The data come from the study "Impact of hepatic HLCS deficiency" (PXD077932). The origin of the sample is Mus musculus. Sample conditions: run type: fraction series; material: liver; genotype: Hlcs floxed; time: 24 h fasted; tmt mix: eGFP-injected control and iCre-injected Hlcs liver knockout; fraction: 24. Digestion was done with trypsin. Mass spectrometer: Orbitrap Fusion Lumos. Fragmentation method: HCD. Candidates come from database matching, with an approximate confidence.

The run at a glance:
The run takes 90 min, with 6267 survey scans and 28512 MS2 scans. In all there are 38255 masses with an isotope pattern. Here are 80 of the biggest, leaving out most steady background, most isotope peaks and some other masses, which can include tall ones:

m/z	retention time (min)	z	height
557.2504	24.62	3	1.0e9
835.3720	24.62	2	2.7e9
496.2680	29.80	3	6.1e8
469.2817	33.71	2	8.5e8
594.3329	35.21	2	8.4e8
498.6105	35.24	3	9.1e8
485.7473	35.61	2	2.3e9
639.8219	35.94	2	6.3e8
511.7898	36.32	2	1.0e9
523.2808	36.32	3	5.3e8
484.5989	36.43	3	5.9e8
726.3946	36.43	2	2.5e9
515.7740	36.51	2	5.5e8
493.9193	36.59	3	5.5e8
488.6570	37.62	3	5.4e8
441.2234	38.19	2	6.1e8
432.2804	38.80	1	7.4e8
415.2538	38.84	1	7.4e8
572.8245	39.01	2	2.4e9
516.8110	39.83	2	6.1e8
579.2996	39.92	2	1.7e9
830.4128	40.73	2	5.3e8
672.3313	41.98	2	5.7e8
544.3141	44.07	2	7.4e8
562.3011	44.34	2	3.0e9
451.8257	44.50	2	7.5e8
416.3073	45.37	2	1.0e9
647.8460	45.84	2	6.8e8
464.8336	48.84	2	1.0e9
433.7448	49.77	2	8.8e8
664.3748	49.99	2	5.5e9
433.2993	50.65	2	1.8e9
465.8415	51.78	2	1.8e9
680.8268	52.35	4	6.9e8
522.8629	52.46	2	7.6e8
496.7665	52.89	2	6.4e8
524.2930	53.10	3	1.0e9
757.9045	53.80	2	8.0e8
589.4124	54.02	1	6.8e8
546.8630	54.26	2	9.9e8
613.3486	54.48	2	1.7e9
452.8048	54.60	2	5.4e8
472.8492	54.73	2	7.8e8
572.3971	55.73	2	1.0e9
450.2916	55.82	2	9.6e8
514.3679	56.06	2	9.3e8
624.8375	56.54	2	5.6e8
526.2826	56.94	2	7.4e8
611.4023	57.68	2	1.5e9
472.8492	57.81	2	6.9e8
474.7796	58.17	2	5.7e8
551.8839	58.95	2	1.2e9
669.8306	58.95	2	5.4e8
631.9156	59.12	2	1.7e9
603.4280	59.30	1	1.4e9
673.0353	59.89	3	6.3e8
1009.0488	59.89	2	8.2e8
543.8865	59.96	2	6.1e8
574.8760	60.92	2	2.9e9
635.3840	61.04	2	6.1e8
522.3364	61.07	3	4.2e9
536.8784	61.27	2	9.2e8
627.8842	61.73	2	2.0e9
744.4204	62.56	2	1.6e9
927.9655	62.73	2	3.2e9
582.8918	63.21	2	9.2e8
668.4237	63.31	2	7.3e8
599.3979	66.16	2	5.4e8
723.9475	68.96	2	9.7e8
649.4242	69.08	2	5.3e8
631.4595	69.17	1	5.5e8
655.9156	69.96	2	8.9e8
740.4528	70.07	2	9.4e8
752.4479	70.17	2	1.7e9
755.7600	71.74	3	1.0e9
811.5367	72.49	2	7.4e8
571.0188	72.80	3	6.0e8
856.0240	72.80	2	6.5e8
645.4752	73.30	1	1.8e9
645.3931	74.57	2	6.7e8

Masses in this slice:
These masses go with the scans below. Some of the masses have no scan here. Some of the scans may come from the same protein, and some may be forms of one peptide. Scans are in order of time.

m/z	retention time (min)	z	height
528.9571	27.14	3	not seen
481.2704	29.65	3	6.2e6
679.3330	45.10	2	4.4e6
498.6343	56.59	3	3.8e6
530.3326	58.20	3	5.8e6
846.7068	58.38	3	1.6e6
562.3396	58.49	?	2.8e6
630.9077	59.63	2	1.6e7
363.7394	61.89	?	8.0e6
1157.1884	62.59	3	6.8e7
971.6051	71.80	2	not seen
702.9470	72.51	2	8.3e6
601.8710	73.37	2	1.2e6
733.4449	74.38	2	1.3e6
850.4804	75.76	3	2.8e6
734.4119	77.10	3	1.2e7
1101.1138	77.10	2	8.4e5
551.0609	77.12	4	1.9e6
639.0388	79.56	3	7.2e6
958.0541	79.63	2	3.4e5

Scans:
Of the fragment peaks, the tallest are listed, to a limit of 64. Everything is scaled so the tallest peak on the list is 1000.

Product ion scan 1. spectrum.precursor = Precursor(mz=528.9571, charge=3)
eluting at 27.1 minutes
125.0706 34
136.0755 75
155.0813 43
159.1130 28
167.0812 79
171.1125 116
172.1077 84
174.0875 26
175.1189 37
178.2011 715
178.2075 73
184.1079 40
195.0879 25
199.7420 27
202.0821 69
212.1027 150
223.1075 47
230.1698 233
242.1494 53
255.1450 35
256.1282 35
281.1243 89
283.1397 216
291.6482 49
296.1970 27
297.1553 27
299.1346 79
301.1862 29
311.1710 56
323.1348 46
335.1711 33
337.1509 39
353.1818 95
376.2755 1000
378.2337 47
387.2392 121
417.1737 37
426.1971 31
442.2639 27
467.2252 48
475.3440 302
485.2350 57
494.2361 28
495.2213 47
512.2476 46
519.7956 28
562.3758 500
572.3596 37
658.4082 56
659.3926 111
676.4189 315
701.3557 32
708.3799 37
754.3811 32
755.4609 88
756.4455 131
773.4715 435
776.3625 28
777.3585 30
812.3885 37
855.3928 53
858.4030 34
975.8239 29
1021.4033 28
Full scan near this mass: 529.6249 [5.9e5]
Candidates:
* LGASNSPGQPNSVK(tmt) 0.99
Protein: RNA-binding protein 25 (Rbm25, B2RY56)
Labelled peaks: 155.0813 -> int. PG, 171.1125 -> b_2, 174.0875 -> int. SN-CO, 184.1079 -> int. PN-CO, 202.0821 -> int. SN, 212.1027 -> int. PN, 230.1698 -> intact tag, 242.1494 -> b_3, 281.1243 -> int. NSP-H2O, 283.1397 -> int. PGQ, 299.1346 -> int. NSP, 311.1710 -> b_4-H2O, 376.2755 -> y_1, 378.2337 -> y_5-H2O++, 387.2392 -> y_5++, 426.1971 -> b_5-NH3, 442.2639 -> y_6-H2O++, 475.3440 -> y_2, 494.2361 -> int. PGQPN, 512.2476 -> b_6-H2O, 519.7956 -> y_8-NH3++, 562.3758 -> y_3, 658.4082 -> y_4-H2O, 659.3926 -> y_4-NH3, 676.4189 -> y_4, 755.4609 -> y_5-H2O, 756.4455 -> y_5-NH3, 773.4715 -> y_5, 812.3885 -> b_9

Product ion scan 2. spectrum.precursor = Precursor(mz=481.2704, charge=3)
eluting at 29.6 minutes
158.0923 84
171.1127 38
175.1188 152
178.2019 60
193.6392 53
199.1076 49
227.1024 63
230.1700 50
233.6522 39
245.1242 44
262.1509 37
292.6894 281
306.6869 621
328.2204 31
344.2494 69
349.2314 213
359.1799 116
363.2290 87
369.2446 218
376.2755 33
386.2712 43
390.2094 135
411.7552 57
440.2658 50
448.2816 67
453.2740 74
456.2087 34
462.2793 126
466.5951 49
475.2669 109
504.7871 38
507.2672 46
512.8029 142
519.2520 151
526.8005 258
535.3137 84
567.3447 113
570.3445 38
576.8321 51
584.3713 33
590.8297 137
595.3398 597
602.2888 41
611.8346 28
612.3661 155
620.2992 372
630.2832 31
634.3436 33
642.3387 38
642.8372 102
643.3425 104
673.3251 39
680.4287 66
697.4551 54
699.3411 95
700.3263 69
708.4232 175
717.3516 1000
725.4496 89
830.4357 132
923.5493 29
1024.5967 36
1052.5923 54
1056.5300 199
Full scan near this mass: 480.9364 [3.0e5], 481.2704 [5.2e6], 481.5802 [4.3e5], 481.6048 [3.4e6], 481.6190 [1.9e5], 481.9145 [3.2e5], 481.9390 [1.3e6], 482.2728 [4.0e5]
Candidates:
* (tmt)-RPEIPTEQSR 0.99
Protein: ER membrane protein complex subunit 1 (Emc1, Q8C7X2)
Labelled peaks: 158.0923 -> y_1-NH3, 171.1127 -> int. PT-CO, 175.1188 -> y_1, 193.6392 -> b_1++, 199.1076 -> int. PT, 227.1024 -> int. PE, 230.1700 -> intact tag, 233.6522 -> b_2-NH3++, 245.1242 -> y_2-NH3, 262.1509 -> y_2, 306.6869 -> b_3++, 359.1799 -> y_6++, 363.2290 -> b_4++, 386.2712 -> b_1, 390.2094 -> y_3, 411.7552 -> b_5++, 453.2740 -> b_6-H2O++, 456.2087 -> int. PTEQ, 462.2793 -> b_6++, 475.2669 -> precursor-H2O+++, 519.2520 -> y_4, 526.8005 -> b_7++, 584.3713 -> a_3, 590.8297 -> b_8++, 595.3398 -> b_3-NH3, 602.2888 -> y_5-H2O, 612.3661 -> b_3, 620.2992 -> y_5, 634.3436 -> b_9++, 697.4551 -> a_4, 699.3411 -> y_6-H2O, 700.3263 -> y_6-NH3, 708.4232 -> b_4-NH3, 717.3516 -> y_6, 725.4496 -> b_4, 830.4357 -> y_7, 923.5493 -> b_6, 1024.5967 -> a_7, 1052.5923 -> b_7, 1056.5300 -> y_9

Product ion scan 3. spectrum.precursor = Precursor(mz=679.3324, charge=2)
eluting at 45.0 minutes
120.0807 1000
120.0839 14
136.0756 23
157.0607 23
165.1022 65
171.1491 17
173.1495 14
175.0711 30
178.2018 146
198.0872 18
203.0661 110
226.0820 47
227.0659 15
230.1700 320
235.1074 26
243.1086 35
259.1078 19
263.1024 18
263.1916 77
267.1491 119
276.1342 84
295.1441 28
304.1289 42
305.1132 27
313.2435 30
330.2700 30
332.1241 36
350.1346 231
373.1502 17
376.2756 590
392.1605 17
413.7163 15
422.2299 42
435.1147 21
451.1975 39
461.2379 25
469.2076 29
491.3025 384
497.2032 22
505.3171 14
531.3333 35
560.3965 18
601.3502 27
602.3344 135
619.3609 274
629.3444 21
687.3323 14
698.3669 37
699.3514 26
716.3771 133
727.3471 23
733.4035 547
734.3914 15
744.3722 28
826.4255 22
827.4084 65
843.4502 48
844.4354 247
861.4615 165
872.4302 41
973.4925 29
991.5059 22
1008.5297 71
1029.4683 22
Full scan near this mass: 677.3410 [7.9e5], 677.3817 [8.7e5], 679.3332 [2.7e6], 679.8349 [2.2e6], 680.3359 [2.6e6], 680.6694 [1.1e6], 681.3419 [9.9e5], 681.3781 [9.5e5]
Candidates:
* SDFFQNQDK(tmt) 0.99
Protein: Cytosolic endo-beta-N-acetylglucosaminidase (Engase, Q8BX80)
Labelled peaks: 120.0807 -> immonium F, 175.0711 -> a_2, 203.0661 -> b_2, 230.1700 -> intact tag, 235.1074 -> int. DF-CO, 243.1086 -> int. QN, 263.1024 -> int. DF, 267.1491 -> int. FF-CO, 276.1342 -> int. FQ, 295.1441 -> int. FF, 332.1241 -> b_3-H2O, 350.1346 -> b_3, 376.2756 -> y_1, 422.2299 -> y_5-H2O++, 469.2076 -> a_4, 491.3025 -> y_2, 497.2032 -> b_4, 601.3502 -> y_3-H2O, 602.3344 -> y_3-NH3, 619.3609 -> y_3, 716.3771 -> y_4-NH3, 733.4035 -> y_4, 843.4502 -> y_5-H2O, 844.4354 -> y_5-NH3, 861.4615 -> y_5, 991.5059 -> y_6-NH3, 1008.5297 -> y_6

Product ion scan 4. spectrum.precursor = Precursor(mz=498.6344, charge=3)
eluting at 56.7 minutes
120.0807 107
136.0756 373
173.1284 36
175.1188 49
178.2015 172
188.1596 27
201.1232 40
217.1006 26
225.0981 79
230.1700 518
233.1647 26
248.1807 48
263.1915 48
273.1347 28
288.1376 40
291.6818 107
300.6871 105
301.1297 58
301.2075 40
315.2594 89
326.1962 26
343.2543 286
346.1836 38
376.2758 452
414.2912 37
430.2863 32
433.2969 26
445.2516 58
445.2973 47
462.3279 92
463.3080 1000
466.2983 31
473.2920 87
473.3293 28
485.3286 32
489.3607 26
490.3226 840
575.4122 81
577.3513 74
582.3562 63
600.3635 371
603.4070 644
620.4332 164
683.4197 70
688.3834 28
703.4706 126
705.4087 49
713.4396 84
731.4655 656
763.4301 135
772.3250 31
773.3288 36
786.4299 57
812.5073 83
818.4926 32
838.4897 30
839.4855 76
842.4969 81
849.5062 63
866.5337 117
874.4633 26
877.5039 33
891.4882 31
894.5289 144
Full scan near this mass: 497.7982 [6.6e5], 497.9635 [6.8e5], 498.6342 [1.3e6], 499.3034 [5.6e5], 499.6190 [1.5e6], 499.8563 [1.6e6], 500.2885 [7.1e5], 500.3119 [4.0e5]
Candidates:
* (tmt)-LFLQYHSK(tmt) 0.99
Protein: Haloacid dehalogenase-like hydrolase domain-containing 5 (Hdhd5, Q91WM2)
Labelled peaks: 120.0807 -> immonium F, 136.0756 -> immonium Y, 225.0981 -> int. HS, 230.1700 -> intact tag, 273.1347 -> int. YH-CO, 291.6818 -> y_3-H2O++, 300.6871 -> y_3++, 301.1297 -> int. YH, 315.2594 -> a_1, 343.2543 -> b_1, 376.2758 -> y_1, 445.2973 -> y_2-H2O, 462.3279 -> a_2, 463.3080 -> y_2, 490.3226 -> b_2, 575.4122 -> a_3, 582.3562 -> y_3-H2O, 600.3635 -> y_3, 603.4070 -> b_3, 703.4706 -> a_4, 731.4655 -> b_4, 763.4301 -> y_4, 866.5337 -> a_5, 874.4633 -> y_5-NH3, 877.5039 -> b_5-NH3, 891.4882 -> y_5, 894.5289 -> b_5

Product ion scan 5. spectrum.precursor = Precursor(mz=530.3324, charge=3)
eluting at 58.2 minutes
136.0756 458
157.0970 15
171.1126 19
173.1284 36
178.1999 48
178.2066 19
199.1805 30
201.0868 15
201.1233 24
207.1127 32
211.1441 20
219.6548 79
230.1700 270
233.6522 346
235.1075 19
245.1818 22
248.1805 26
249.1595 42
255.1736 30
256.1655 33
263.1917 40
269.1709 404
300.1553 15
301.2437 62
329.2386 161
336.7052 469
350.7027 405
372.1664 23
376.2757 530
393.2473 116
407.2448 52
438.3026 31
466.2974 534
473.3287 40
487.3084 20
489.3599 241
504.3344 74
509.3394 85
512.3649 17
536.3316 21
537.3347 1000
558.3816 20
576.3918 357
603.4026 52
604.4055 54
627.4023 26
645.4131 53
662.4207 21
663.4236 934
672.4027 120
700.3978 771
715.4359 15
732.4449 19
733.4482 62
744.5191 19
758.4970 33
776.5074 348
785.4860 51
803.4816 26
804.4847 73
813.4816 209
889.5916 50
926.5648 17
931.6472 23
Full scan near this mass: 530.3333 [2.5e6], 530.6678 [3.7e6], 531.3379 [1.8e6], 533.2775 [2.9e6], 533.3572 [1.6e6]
Candidates:
* (tmt)-VHAYIISSLK(tmt) 0.99
Protein: EH domain-containing protein 3 (Ehd3, Q9QXY6) (or a close relative)
Labelled peaks: 136.0756 -> immonium Y, 173.1284 -> int. IS-CO, 201.1233 -> int. IS, 207.1127 -> int. AY-CO, 230.1700 -> intact tag, 233.6522 -> b_2++, 235.1075 -> int. AY, 245.1818 -> y_2++, 269.1709 -> b_3++, 301.2437 -> a_1, 329.2386 -> b_1, 350.7027 -> b_4++, 372.1664 -> int. HAY, 376.2757 -> y_1, 407.2448 -> b_5++, 438.3026 -> a_2, 466.2974 -> b_2, 489.3599 -> y_2, 509.3394 -> a_3, 537.3347 -> b_3, 558.3816 -> y_3-H2O, 576.3918 -> y_3, 645.4131 -> y_4-H2O, 663.4236 -> y_4, 672.4027 -> a_4, 700.3978 -> b_4, 758.4970 -> y_5-H2O, 776.5074 -> y_5, 785.4860 -> a_5, 813.4816 -> b_5, 889.5916 -> y_6, 926.5648 -> b_6

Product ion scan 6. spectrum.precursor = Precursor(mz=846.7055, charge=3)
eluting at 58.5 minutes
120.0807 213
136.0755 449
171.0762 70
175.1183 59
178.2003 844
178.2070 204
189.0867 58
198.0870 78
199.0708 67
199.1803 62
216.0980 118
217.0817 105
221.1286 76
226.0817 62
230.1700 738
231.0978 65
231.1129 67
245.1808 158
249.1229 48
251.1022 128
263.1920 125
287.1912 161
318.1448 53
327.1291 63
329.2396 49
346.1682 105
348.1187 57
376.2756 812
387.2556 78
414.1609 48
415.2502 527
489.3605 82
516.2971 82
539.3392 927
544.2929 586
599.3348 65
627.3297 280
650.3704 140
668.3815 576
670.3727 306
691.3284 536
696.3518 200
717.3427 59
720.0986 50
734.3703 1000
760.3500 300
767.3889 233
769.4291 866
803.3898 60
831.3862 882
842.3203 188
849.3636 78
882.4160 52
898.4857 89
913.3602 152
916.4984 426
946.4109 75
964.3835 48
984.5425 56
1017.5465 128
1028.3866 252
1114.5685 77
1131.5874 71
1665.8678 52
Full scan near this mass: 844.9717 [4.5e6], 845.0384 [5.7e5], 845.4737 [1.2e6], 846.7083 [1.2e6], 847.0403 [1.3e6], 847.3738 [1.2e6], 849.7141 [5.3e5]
Candidates:
* (tmt)-GQEM(ox)C(triox)ADYSENTFTEYK(tmt) 0.90
Protein: Vitamin D-binding protein (Gc, P21614)
Labelled peaks: 120.0807 -> immonium F, 136.0755 -> immonium Y, 189.0867 -> int. SE-CO, 198.0870 -> int. NT-H2O, 199.0708 -> int. SE-H2O, 216.0980 -> int. NT, 217.0817 -> int. SE, 221.1286 -> int. TF-CO, 230.1700 -> intact tag, 231.0978 -> int. TE, 231.1129 -> int. TF-H2O, 249.1229 -> int. TF, 251.1022 -> int. YS, 287.1912 -> b_1, 376.2756 -> y_1, 387.2556 -> a_2, 415.2502 -> b_2, 516.2971 -> a_3, 539.3392 -> y_2, 544.2929 -> b_3, 627.3297 -> b_4-CH4SO, 650.3704 -> y_3-H2O, 668.3815 -> y_3, 691.3284 -> b_4, 769.4291 -> y_4, 842.3203 -> b_5, 849.3636 -> b_6-CH4SO, 898.4857 -> y_5-H2O, 913.3602 -> b_6, 916.4984 -> y_5, 964.3835 -> b_7-CH4SO, 1017.5465 -> y_6, 1028.3866 -> b_7, 1114.5685 -> y_7-NH3, 1131.5874 -> y_7

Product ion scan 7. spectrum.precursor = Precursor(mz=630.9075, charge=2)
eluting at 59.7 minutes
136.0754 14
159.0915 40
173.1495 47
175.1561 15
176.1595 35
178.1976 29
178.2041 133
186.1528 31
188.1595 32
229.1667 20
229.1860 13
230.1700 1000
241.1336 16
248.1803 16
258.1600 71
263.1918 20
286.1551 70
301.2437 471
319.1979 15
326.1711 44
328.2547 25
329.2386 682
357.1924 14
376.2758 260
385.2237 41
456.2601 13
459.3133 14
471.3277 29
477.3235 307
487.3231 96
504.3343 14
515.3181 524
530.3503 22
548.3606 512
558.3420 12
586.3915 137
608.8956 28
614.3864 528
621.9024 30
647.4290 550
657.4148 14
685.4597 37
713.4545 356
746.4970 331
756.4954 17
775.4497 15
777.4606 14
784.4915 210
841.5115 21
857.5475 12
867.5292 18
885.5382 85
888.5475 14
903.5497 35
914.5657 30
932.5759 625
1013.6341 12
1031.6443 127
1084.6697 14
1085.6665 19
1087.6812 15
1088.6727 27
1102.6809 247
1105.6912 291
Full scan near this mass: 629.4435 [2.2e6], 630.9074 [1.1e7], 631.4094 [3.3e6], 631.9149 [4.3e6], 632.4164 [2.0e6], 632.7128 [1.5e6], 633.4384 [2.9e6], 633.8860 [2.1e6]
Candidates:
* (tmt)-VWVVATK(tmt) 0.99
Protein: Platelet-activating factor acetylhydrolase IB subunit beta (Pafah1b1, P63005)
Labelled peaks: 159.0915 -> immonium W, 230.1700 -> intact tag, 258.1600 -> int. WV-CO, 286.1551 -> int. WV, 301.2437 -> a_1, 329.2386 -> b_1, 376.2758 -> y_1, 385.2237 -> int. WVV, 456.2601 -> int. WVVA, 459.3133 -> y_2-H2O, 477.3235 -> y_2, 487.3231 -> a_2, 515.3181 -> b_2, 530.3503 -> y_3-H2O, 548.3606 -> y_3, 586.3915 -> a_3, 614.3864 -> b_3, 621.9024 -> precursor-H2O++, 647.4290 -> y_4, 685.4597 -> a_4, 713.4545 -> b_4, 746.4970 -> y_5, 756.4954 -> a_5, 784.4915 -> b_5, 857.5475 -> a_6, 867.5292 -> b_6-H2O, 885.5382 -> b_6, 914.5657 -> y_6-H2O, 932.5759 -> y_6

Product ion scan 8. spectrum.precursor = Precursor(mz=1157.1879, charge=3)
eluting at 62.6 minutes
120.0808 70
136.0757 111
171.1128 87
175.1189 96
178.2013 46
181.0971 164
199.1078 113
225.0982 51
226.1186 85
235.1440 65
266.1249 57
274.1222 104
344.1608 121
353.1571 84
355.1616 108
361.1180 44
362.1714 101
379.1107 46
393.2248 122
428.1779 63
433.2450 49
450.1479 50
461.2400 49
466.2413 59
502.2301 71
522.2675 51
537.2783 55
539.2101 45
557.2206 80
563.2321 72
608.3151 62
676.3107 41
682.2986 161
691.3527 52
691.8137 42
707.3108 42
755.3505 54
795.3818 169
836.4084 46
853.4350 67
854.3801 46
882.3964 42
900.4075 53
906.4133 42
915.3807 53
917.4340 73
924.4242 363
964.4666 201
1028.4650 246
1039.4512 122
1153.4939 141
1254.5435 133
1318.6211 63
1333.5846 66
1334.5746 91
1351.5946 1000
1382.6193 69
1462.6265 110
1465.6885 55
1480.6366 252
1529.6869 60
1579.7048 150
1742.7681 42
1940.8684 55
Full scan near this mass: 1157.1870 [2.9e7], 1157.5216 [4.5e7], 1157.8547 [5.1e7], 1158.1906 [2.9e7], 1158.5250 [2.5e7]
Candidates:
* LC(cam)M(ox)AALSHQPQEFPTYVEPTNDEIC(cam)EAFR 0.99
Protein: Vitamin D-binding protein (Gc, P21614)
Labelled peaks: 120.0808 -> immonium F, 136.0757 -> immonium Y, 171.1128 -> int. PT-CO, 175.1189 -> y_1, 181.0971 -> int. PT-H2O, 199.1078 -> int. PT, 225.0982 -> int. SH, 226.1186 -> int. QP, 266.1249 -> int. HQ, 274.1222 -> b_2, 344.1608 -> int. PTY-H2O, 353.1571 -> int. SHQ, 355.1616 -> int. PQE, 361.1180 -> int. C(cam)EA, 362.1714 -> int. PTY, 379.1107 -> int. C(cam)M(ox)A, 393.2248 -> y_3, 428.1779 -> int. PTND, 450.1479 -> int. C(cam)M(ox)AA, 461.2400 -> int. PTYV, 466.2413 -> int. LSHQ, 502.2301 -> int. PQEF, 522.2675 -> y_4, 557.2206 -> int. PTNDE, 563.2321 -> b_5, 676.3107 -> b_6, 682.2986 -> y_5, 691.8137 -> b_12++, 795.3818 -> y_6, 836.4084 -> b_8-CH4SO, 882.3964 -> b_8-H2O, 900.4075 -> b_8, 906.4133 -> y_7-H2O, 924.4242 -> y_7, 964.4666 -> b_9-CH4SO, 1028.4650 -> b_9, 1039.4512 -> y_8, 1153.4939 -> y_9, 1254.5435 -> y_10, 1318.6211 -> b_12-CH4SO, 1333.5846 -> y_11-H2O, 1334.5746 -> y_11-NH3, 1351.5946 -> y_11, 1382.6193 -> b_12, 1462.6265 -> y_12-H2O, 1465.6885 -> b_13-CH4SO, 1480.6366 -> y_12, 1529.6869 -> b_13, 1579.7048 -> y_13, 1742.7681 -> y_14, 1940.8684 -> y_16

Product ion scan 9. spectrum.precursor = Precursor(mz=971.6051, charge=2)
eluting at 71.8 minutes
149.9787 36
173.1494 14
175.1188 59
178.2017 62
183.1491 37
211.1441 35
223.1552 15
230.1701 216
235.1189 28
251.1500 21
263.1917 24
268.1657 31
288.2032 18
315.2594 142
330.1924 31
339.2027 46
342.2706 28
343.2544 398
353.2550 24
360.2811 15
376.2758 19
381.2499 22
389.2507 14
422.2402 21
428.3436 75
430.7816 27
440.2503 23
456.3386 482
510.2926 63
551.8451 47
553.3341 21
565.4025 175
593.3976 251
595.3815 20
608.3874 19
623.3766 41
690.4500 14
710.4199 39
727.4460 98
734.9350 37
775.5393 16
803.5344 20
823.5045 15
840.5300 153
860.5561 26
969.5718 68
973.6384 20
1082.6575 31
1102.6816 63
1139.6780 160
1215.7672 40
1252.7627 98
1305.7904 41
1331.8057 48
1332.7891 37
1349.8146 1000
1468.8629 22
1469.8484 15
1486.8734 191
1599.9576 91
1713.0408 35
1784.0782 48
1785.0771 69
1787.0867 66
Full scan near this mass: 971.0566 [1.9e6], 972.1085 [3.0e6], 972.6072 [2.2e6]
Candidates:
* (tmt)-LLHPLGIELPLQTLR 0.99
Protein: Peroxisomal sarcosine oxidase (Pipox, Q9D826)
Labelled peaks: 175.1188 -> y_1, 183.1491 -> int. PL-CO, 211.1441 -> int. PL, 223.1552 -> int. LH-CO, 230.1701 -> intact tag, 235.1189 -> int. HP, 251.1500 -> int. LH, 268.1657 -> int. PLG, 288.2032 -> y_2, 315.2594 -> a_1, 339.2027 -> int. PLQ, 343.2544 -> b_1, 381.2499 -> int. PLGI, 389.2507 -> y_3, 428.3436 -> a_2, 440.2503 -> int. PLQT, 456.3386 -> b_2, 510.2926 -> int. PLGIE, 551.8451 -> b_8++, 553.3341 -> int. PLQTL, 565.4025 -> a_3, 593.3976 -> b_3, 608.3874 -> b_9++, 623.3766 -> int. PLGIEL, 690.4500 -> b_4, 710.4199 -> y_6-NH3, 727.4460 -> y_6, 734.9350 -> y_13-H2O++, 775.5393 -> a_5, 803.5344 -> b_5, 823.5045 -> y_7-NH3, 840.5300 -> y_7, 860.5561 -> b_6, 969.5718 -> y_8, 973.6384 -> b_7, 1082.6575 -> y_9, 1102.6816 -> b_8, 1139.6780 -> y_10, 1215.7672 -> b_9, 1252.7627 -> y_11, 1331.8057 -> y_12-H2O, 1332.7891 -> y_12-NH3, 1349.8146 -> y_12, 1468.8629 -> y_13-H2O, 1469.8484 -> y_13-NH3, 1486.8734 -> y_13, 1599.9576 -> y_14

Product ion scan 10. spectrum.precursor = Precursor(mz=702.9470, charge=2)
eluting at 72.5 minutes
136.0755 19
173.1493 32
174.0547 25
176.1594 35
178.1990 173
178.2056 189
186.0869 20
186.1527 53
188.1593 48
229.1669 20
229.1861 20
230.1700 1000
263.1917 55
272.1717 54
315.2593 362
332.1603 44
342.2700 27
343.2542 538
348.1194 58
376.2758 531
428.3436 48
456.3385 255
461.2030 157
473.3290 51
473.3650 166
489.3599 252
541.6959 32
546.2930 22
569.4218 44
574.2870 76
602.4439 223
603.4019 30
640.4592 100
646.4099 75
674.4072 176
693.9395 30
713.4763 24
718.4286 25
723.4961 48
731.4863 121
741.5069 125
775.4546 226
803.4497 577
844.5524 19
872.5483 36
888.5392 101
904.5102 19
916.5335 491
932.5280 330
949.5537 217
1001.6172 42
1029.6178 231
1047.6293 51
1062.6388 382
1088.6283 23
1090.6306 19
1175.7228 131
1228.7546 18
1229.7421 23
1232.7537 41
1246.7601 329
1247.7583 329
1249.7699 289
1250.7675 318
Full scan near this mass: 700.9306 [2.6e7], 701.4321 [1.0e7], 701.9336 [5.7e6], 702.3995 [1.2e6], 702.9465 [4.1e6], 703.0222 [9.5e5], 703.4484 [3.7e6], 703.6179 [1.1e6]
Candidates:
* (tmt)-LPYAELIK(tmt) 0.95
Protein: Enpp5 protein (Enpp5, Q5FWJ8)
Labelled peaks: 136.0755 -> immonium Y, 230.1700 -> intact tag, 315.2593 -> a_1, 332.1603 -> int. PYA, 343.2542 -> b_1, 376.2758 -> y_1, 461.2030 -> int. PYAE, 489.3599 -> y_2, 574.2870 -> int. PYAEL, 602.4439 -> y_3, 646.4099 -> a_4, 674.4072 -> b_4, 693.9395 -> precursor-H2O++, 713.4763 -> y_4-H2O, 731.4863 -> y_4, 775.4546 -> a_5, 803.4497 -> b_5, 888.5392 -> a_6, 916.5335 -> b_6, 1001.6172 -> a_7, 1029.6178 -> b_7, 1062.6388 -> y_7

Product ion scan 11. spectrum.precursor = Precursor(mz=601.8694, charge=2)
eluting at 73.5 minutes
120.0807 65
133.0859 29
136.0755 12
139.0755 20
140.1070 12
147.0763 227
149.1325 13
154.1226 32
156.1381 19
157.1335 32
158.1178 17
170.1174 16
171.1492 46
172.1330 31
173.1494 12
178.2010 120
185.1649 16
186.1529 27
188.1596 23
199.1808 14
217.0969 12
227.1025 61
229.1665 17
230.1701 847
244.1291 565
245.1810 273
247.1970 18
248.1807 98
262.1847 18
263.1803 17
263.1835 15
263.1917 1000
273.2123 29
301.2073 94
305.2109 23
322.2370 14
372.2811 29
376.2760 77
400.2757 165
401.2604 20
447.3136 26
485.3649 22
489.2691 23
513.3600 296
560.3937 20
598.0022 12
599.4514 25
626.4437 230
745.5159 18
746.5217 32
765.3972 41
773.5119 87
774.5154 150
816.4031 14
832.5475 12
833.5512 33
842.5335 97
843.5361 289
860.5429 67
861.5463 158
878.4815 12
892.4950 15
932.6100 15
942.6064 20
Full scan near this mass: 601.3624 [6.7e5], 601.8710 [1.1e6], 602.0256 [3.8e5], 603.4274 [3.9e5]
Candidates:
* (tmt)-AVLLFSVPQ 0.99
Protein: Cytosolic endo-beta-N-acetylglucosaminidase (Engase, Q8BX80)
Labelled peaks: 120.0807 -> immonium F, 147.0763 -> y_1, 227.1025 -> y_2-NH3, 230.1701 -> intact tag, 244.1291 -> y_2, 273.2123 -> a_1, 301.2073 -> b_1, 372.2811 -> a_2, 400.2757 -> b_2, 485.3649 -> a_3, 513.3600 -> b_3, 626.4437 -> b_4, 745.5159 -> a_5, 773.5119 -> b_5, 832.5475 -> a_6, 842.5335 -> b_6-H2O, 860.5429 -> b_6

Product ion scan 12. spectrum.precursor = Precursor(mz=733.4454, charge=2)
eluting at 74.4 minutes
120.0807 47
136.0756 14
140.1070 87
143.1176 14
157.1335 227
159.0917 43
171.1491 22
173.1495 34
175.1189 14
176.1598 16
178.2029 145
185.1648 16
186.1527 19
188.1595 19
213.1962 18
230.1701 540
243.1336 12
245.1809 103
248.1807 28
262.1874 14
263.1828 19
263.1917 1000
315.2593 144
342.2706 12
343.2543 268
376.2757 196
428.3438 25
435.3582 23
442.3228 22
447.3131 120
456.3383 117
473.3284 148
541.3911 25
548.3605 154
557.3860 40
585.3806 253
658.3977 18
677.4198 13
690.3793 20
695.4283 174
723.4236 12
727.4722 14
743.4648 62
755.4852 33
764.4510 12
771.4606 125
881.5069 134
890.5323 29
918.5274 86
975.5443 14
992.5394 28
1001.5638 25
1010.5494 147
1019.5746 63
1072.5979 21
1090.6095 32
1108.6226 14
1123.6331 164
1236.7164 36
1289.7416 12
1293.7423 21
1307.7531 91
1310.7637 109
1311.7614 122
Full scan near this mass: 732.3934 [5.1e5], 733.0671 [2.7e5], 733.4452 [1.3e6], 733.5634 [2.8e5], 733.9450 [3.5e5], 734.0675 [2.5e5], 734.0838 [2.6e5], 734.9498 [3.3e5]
Candidates:
* (tmt)-IIEWFTAK(tmt) 0.99
Protein: Enpp5 protein (Enpp5, Q5FWJ8)
Labelled peaks: 120.0807 -> immonium F, 159.0917 -> immonium W, 230.1701 -> intact tag, 243.1336 -> int. IE, 315.2593 -> a_1, 343.2543 -> b_1, 376.2757 -> y_1, 428.3438 -> a_2, 447.3131 -> y_2, 456.3383 -> b_2, 548.3605 -> y_3, 557.3860 -> a_3, 585.3806 -> b_3, 677.4198 -> y_4-H2O, 695.4283 -> y_4, 743.4648 -> a_4, 771.4606 -> b_4, 881.5069 -> y_5, 890.5323 -> a_5, 918.5274 -> b_5, 992.5394 -> y_6-H2O, 1001.5638 -> b_6-H2O, 1010.5494 -> y_6, 1019.5746 -> b_6, 1072.5979 -> b_7-H2O, 1090.6095 -> b_7, 1123.6331 -> y_7

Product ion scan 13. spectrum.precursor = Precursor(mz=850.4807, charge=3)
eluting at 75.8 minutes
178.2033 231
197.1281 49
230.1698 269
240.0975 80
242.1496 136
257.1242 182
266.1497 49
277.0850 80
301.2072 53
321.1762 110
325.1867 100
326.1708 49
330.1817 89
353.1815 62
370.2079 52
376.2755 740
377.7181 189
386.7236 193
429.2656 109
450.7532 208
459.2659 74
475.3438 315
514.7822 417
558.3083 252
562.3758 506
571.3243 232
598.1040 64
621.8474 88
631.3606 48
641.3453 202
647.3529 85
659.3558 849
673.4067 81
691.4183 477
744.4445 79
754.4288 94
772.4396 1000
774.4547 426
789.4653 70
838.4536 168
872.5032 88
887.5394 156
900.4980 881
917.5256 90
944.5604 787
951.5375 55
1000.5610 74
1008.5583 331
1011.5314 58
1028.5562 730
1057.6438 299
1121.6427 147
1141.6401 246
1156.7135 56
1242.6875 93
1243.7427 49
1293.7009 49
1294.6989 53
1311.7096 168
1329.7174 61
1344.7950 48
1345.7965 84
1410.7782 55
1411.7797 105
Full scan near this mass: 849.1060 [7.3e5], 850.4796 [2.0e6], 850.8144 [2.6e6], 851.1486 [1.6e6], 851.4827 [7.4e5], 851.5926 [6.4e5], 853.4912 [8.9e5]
Candidates:
* (tmt)-AQETLQQLTSVLGLM(ox)ESVK(tmt) 0.99
Protein: Perilipin-3 (Plin3, Q9DBG5)
Labelled peaks: 230.1698 -> intact tag, 242.1496 -> int. LQ, 257.1242 -> int. QQ, 277.0850 -> int. M(ox)E, 301.2072 -> b_1, 370.2079 -> int. LQQ, 376.2755 -> y_1, 429.2656 -> b_2, 475.3438 -> y_2, 558.3083 -> b_3, 562.3758 -> y_3, 631.3606 -> a_4, 641.3453 -> b_4-H2O, 659.3558 -> b_4, 673.4067 -> y_4-H2O, 691.4183 -> y_4, 744.4445 -> a_5, 754.4288 -> b_5-H2O, 772.4396 -> b_5, 774.4547 -> y_5-CH4SO, 838.4536 -> y_5, 872.5032 -> a_6, 887.5394 -> y_6-CH4SO, 900.4980 -> b_6, 944.5604 -> y_7-CH4SO, 951.5375 -> y_6, 1000.5610 -> a_7, 1008.5583 -> y_7, 1011.5314 -> b_7-NH3, 1028.5562 -> b_7, 1057.6438 -> y_8-CH4SO, 1121.6427 -> y_8, 1141.6401 -> b_8, 1156.7135 -> y_9-CH4SO, 1242.6875 -> b_9, 1243.7427 -> y_10-CH4SO, 1311.7096 -> b_10-H2O, 1329.7174 -> b_10, 1344.7950 -> y_11-CH4SO, 1410.7782 -> b_11-H2O

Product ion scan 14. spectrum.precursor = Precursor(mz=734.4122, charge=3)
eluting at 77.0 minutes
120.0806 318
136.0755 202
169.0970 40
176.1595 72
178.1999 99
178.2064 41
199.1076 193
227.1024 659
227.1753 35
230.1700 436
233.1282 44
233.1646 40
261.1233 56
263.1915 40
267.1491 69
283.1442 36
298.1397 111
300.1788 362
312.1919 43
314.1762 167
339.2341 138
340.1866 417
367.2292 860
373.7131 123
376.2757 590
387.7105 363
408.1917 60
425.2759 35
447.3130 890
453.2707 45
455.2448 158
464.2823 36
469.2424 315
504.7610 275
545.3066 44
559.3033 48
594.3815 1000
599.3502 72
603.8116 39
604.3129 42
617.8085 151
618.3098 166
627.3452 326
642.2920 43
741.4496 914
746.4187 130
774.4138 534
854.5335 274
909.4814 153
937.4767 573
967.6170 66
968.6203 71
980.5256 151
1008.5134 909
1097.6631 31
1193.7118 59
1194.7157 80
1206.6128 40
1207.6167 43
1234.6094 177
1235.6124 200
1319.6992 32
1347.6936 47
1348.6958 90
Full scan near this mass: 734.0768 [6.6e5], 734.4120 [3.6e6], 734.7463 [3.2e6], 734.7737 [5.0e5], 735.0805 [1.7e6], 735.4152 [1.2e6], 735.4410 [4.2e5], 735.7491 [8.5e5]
Candidates:
* (tmt)-HPYFYAPELLFFAK(tmt) 0.99
Protein: Albumin (ALB, P02768, Homo sapiens), a common contaminant
Labelled peaks: 120.0806 -> immonium F, 136.0755 -> immonium Y, 169.0970 -> int. AP, 199.1076 -> int. PE-CO, 227.1024 -> int. PE, 227.1753 -> int. LL, 230.1700 -> intact tag, 233.1282 -> int. PY-CO, 261.1233 -> int. PY, 298.1397 -> int. APE, 314.1762 -> b_3++, 339.2341 -> a_1, 340.1866 -> int. PEL, 367.2292 -> b_1, 376.2757 -> y_1, 387.7105 -> b_4++, 408.1917 -> int. PYF, 447.3130 -> y_2, 453.2707 -> int. PELL, 464.2823 -> b_2, 469.2424 -> b_5++, 504.7610 -> b_6++, 594.3815 -> y_3, 599.3502 -> a_3, 617.8085 -> b_8++, 618.3098 -> b_8++ iso1, 627.3452 -> b_3, 642.2920 -> int. PYFYA, 741.4496 -> y_4, 746.4187 -> a_4, 774.4138 -> b_4, 854.5335 -> y_5, 909.4814 -> y_13-NH3++, 937.4767 -> b_5, 967.6170 -> y_6, 968.6203 -> y_6 iso1, 980.5256 -> a_6, 1008.5134 -> b_6, 1193.7118 -> y_8, 1194.7157 -> y_8 iso1, 1206.6128 -> a_8, 1207.6167 -> a_8 iso1, 1234.6094 -> b_8, 1235.6124 -> b_8 iso1, 1319.6992 -> a_9, 1347.6936 -> b_9

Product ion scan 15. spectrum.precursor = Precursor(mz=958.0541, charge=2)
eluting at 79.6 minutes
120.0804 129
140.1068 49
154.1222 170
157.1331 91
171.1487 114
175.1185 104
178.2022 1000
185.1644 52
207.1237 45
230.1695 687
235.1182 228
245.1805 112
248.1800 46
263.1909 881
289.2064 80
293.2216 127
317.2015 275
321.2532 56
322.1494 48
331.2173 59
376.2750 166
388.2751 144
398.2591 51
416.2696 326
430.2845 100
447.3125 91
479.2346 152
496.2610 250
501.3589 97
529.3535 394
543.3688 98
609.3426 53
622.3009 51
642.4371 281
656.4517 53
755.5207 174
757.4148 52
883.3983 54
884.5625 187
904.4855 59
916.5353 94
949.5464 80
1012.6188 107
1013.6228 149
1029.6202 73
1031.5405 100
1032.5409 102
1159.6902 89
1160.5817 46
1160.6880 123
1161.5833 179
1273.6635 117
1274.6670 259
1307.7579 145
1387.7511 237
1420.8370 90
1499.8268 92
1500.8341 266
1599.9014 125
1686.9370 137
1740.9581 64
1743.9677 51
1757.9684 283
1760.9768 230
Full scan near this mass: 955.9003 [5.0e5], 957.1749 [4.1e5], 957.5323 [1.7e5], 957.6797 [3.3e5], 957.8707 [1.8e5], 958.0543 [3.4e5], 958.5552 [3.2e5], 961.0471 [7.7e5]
Candidates:
* (tmt)-SVLLLEQFFLPHSR 0.99
Protein: Peroxisomal sarcosine oxidase (Pipox, Q9D826)
Labelled peaks: 120.0804 -> immonium F, 175.1185 -> y_1, 230.1695 -> intact tag, 289.2064 -> a_1, 317.2015 -> b_1, 322.1494 -> int. PHS, 388.2751 -> a_2, 398.2591 -> b_2-H2O, 416.2696 -> b_2, 479.2346 -> y_4-NH3, 496.2610 -> y_4, 501.3589 -> a_3, 529.3535 -> b_3, 609.3426 -> y_5, 642.4371 -> b_4, 755.5207 -> b_5, 884.5625 -> b_6, 949.5464 -> precursor-NH3++, 1012.6188 -> b_7, 1031.5405 -> y_8, 1032.5409 -> y_8 iso1, 1159.6902 -> b_8, 1160.5817 -> y_9, 1160.6880 -> b_8 iso1, 1273.6635 -> y_10, 1499.8268 -> y_12

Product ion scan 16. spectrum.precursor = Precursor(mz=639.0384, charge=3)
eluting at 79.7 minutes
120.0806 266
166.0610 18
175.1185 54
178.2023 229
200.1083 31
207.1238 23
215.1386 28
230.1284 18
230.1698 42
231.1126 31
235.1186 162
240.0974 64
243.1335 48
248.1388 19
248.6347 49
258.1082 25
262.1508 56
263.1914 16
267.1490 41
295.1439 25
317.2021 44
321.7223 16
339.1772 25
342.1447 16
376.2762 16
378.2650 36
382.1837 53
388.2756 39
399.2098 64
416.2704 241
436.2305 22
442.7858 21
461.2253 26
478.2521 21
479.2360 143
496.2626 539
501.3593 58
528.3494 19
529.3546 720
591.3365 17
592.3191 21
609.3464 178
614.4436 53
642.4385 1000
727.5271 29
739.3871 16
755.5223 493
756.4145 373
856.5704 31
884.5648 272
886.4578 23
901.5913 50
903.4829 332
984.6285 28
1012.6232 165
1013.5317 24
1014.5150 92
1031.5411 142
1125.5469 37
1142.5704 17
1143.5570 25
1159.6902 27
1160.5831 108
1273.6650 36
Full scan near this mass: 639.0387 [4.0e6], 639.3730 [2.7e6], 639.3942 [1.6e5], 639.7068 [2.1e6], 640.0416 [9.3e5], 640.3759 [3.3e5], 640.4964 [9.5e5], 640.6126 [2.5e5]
The same neutral mass as scan 15, in a different charge state and at about the same time. The peaks in common include scan 15's b_7, b_8, y_1, y_4, y_5, y_8, y_9 and y_10.
Candidates:
* (tmt)-SVLLLEQFFLPHSR 0.99
Protein: Peroxisomal sarcosine oxidase (Pipox, Q9D826)
Labelled peaks: 120.0806 -> immonium F, 175.1185 -> y_1, 200.1083 -> y_3++, 207.1238 -> int. PH-CO, 215.1386 -> int. LE-CO, 230.1698 -> intact tag, 235.1186 -> int. PH, 240.0974 -> int. EQ-H2O, 243.1335 -> int. LE, 248.6347 -> y_4++, 258.1082 -> int. EQ, 262.1508 -> y_2, 267.1490 -> int. FF-CO, 295.1439 -> int. FF, 317.2021 -> b_1, 382.1837 -> y_3-NH3, 388.2756 -> a_2, 399.2098 -> y_3, 416.2704 -> b_2, 478.2521 -> y_4-H2O, 479.2360 -> y_4-NH3, 496.2626 -> y_4, 501.3593 -> a_3, 529.3546 -> b_3, 591.3365 -> y_5-H2O, 592.3191 -> y_5-NH3, 609.3464 -> y_5, 614.4436 -> a_4, 642.4385 -> b_4, 727.5271 -> a_5, 739.3871 -> y_6-NH3, 755.5223 -> b_5, 756.4145 -> y_6, 856.5704 -> a_6, 884.5648 -> b_6, 886.4578 -> y_7-NH3, 903.4829 -> y_7, 984.6285 -> a_7, 1012.6232 -> b_7, 1013.5317 -> y_8-H2O, 1014.5150 -> y_8-NH3, 1031.5411 -> y_8, 1142.5704 -> y_9-H2O, 1143.5570 -> y_9-NH3, 1159.6902 -> b_8, 1160.5831 -> y_9, 1273.6650 -> y_10

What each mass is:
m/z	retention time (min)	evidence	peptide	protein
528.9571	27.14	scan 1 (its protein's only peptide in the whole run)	LGASNSPGQPNSVK(tmt)	Rbm25 (rests on one peptide)
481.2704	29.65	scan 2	(tmt)-RPEIPTEQSR	Emc1
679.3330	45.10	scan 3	SDFFQNQDK(tmt)	Engase
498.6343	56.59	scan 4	(tmt)-LFLQYHSK(tmt)	Hdhd5
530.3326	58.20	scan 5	(tmt)-VHAYIISSLK(tmt)	Ehd3 (or a close relative)
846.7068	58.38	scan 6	(tmt)-GQEM(ox)C(triox)ADYSENTFTEYK(tmt)	Gc
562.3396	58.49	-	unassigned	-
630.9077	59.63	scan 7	(tmt)-VWVVATK(tmt)	Pafah1b1
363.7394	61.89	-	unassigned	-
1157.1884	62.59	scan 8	LC(cam)M(ox)AALSHQPQEFPTYVEPTNDEIC(cam)EAFR	Gc
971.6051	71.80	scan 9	(tmt)-LLHPLGIELPLQTLR	Pipox
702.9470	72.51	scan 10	(tmt)-LPYAELIK(tmt)	Enpp5
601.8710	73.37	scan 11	(tmt)-AVLLFSVPQ	Engase
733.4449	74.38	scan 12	(tmt)-IIEWFTAK(tmt)	Enpp5
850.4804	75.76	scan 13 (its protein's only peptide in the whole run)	(tmt)-AQETLQQLTSVLGLM(ox)ESVK(tmt)	Plin3 (rests on one peptide)
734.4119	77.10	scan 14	(tmt)-HPYFYAPELLFFAK(tmt)	ALB of Homo sapiens, a contaminant
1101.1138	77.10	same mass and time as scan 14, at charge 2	(tmt)-HPYFYAPELLFFAK(tmt)	ALB of Homo sapiens, a contaminant
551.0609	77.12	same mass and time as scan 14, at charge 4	(tmt)-HPYFYAPELLFFAK(tmt)	ALB of Homo sapiens, a contaminant
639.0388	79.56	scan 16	(tmt)-SVLLLEQFFLPHSR	Pipox
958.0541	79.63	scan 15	(tmt)-SVLLLEQFFLPHSR	Pipox

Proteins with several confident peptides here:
- Scans 3 and 11: 2 peptides of Cytosolic endo-beta-N-acetylglucosaminidase (Engase, Q8BX80). These scans cover residues 365-373 and 726-734 of its 734 residues.
- Scans 6 and 8: 2 peptides of Vitamin D-binding protein (Gc, P21614). These scans cover residues 121-149 and 403-419 of its 476 residues.
- Scans 9, 15 and 16: 2 peptides of Peroxisomal sarcosine oxidase (Pipox, Q9D826). These scans cover residues 32-45 and 209-223 of its 390 residues.
- Scans 10 and 12: 2 peptides of Enpp5 protein (Enpp5, Q5FWJ8). These scans cover residues 8-15 and 134-141 of its 327 residues.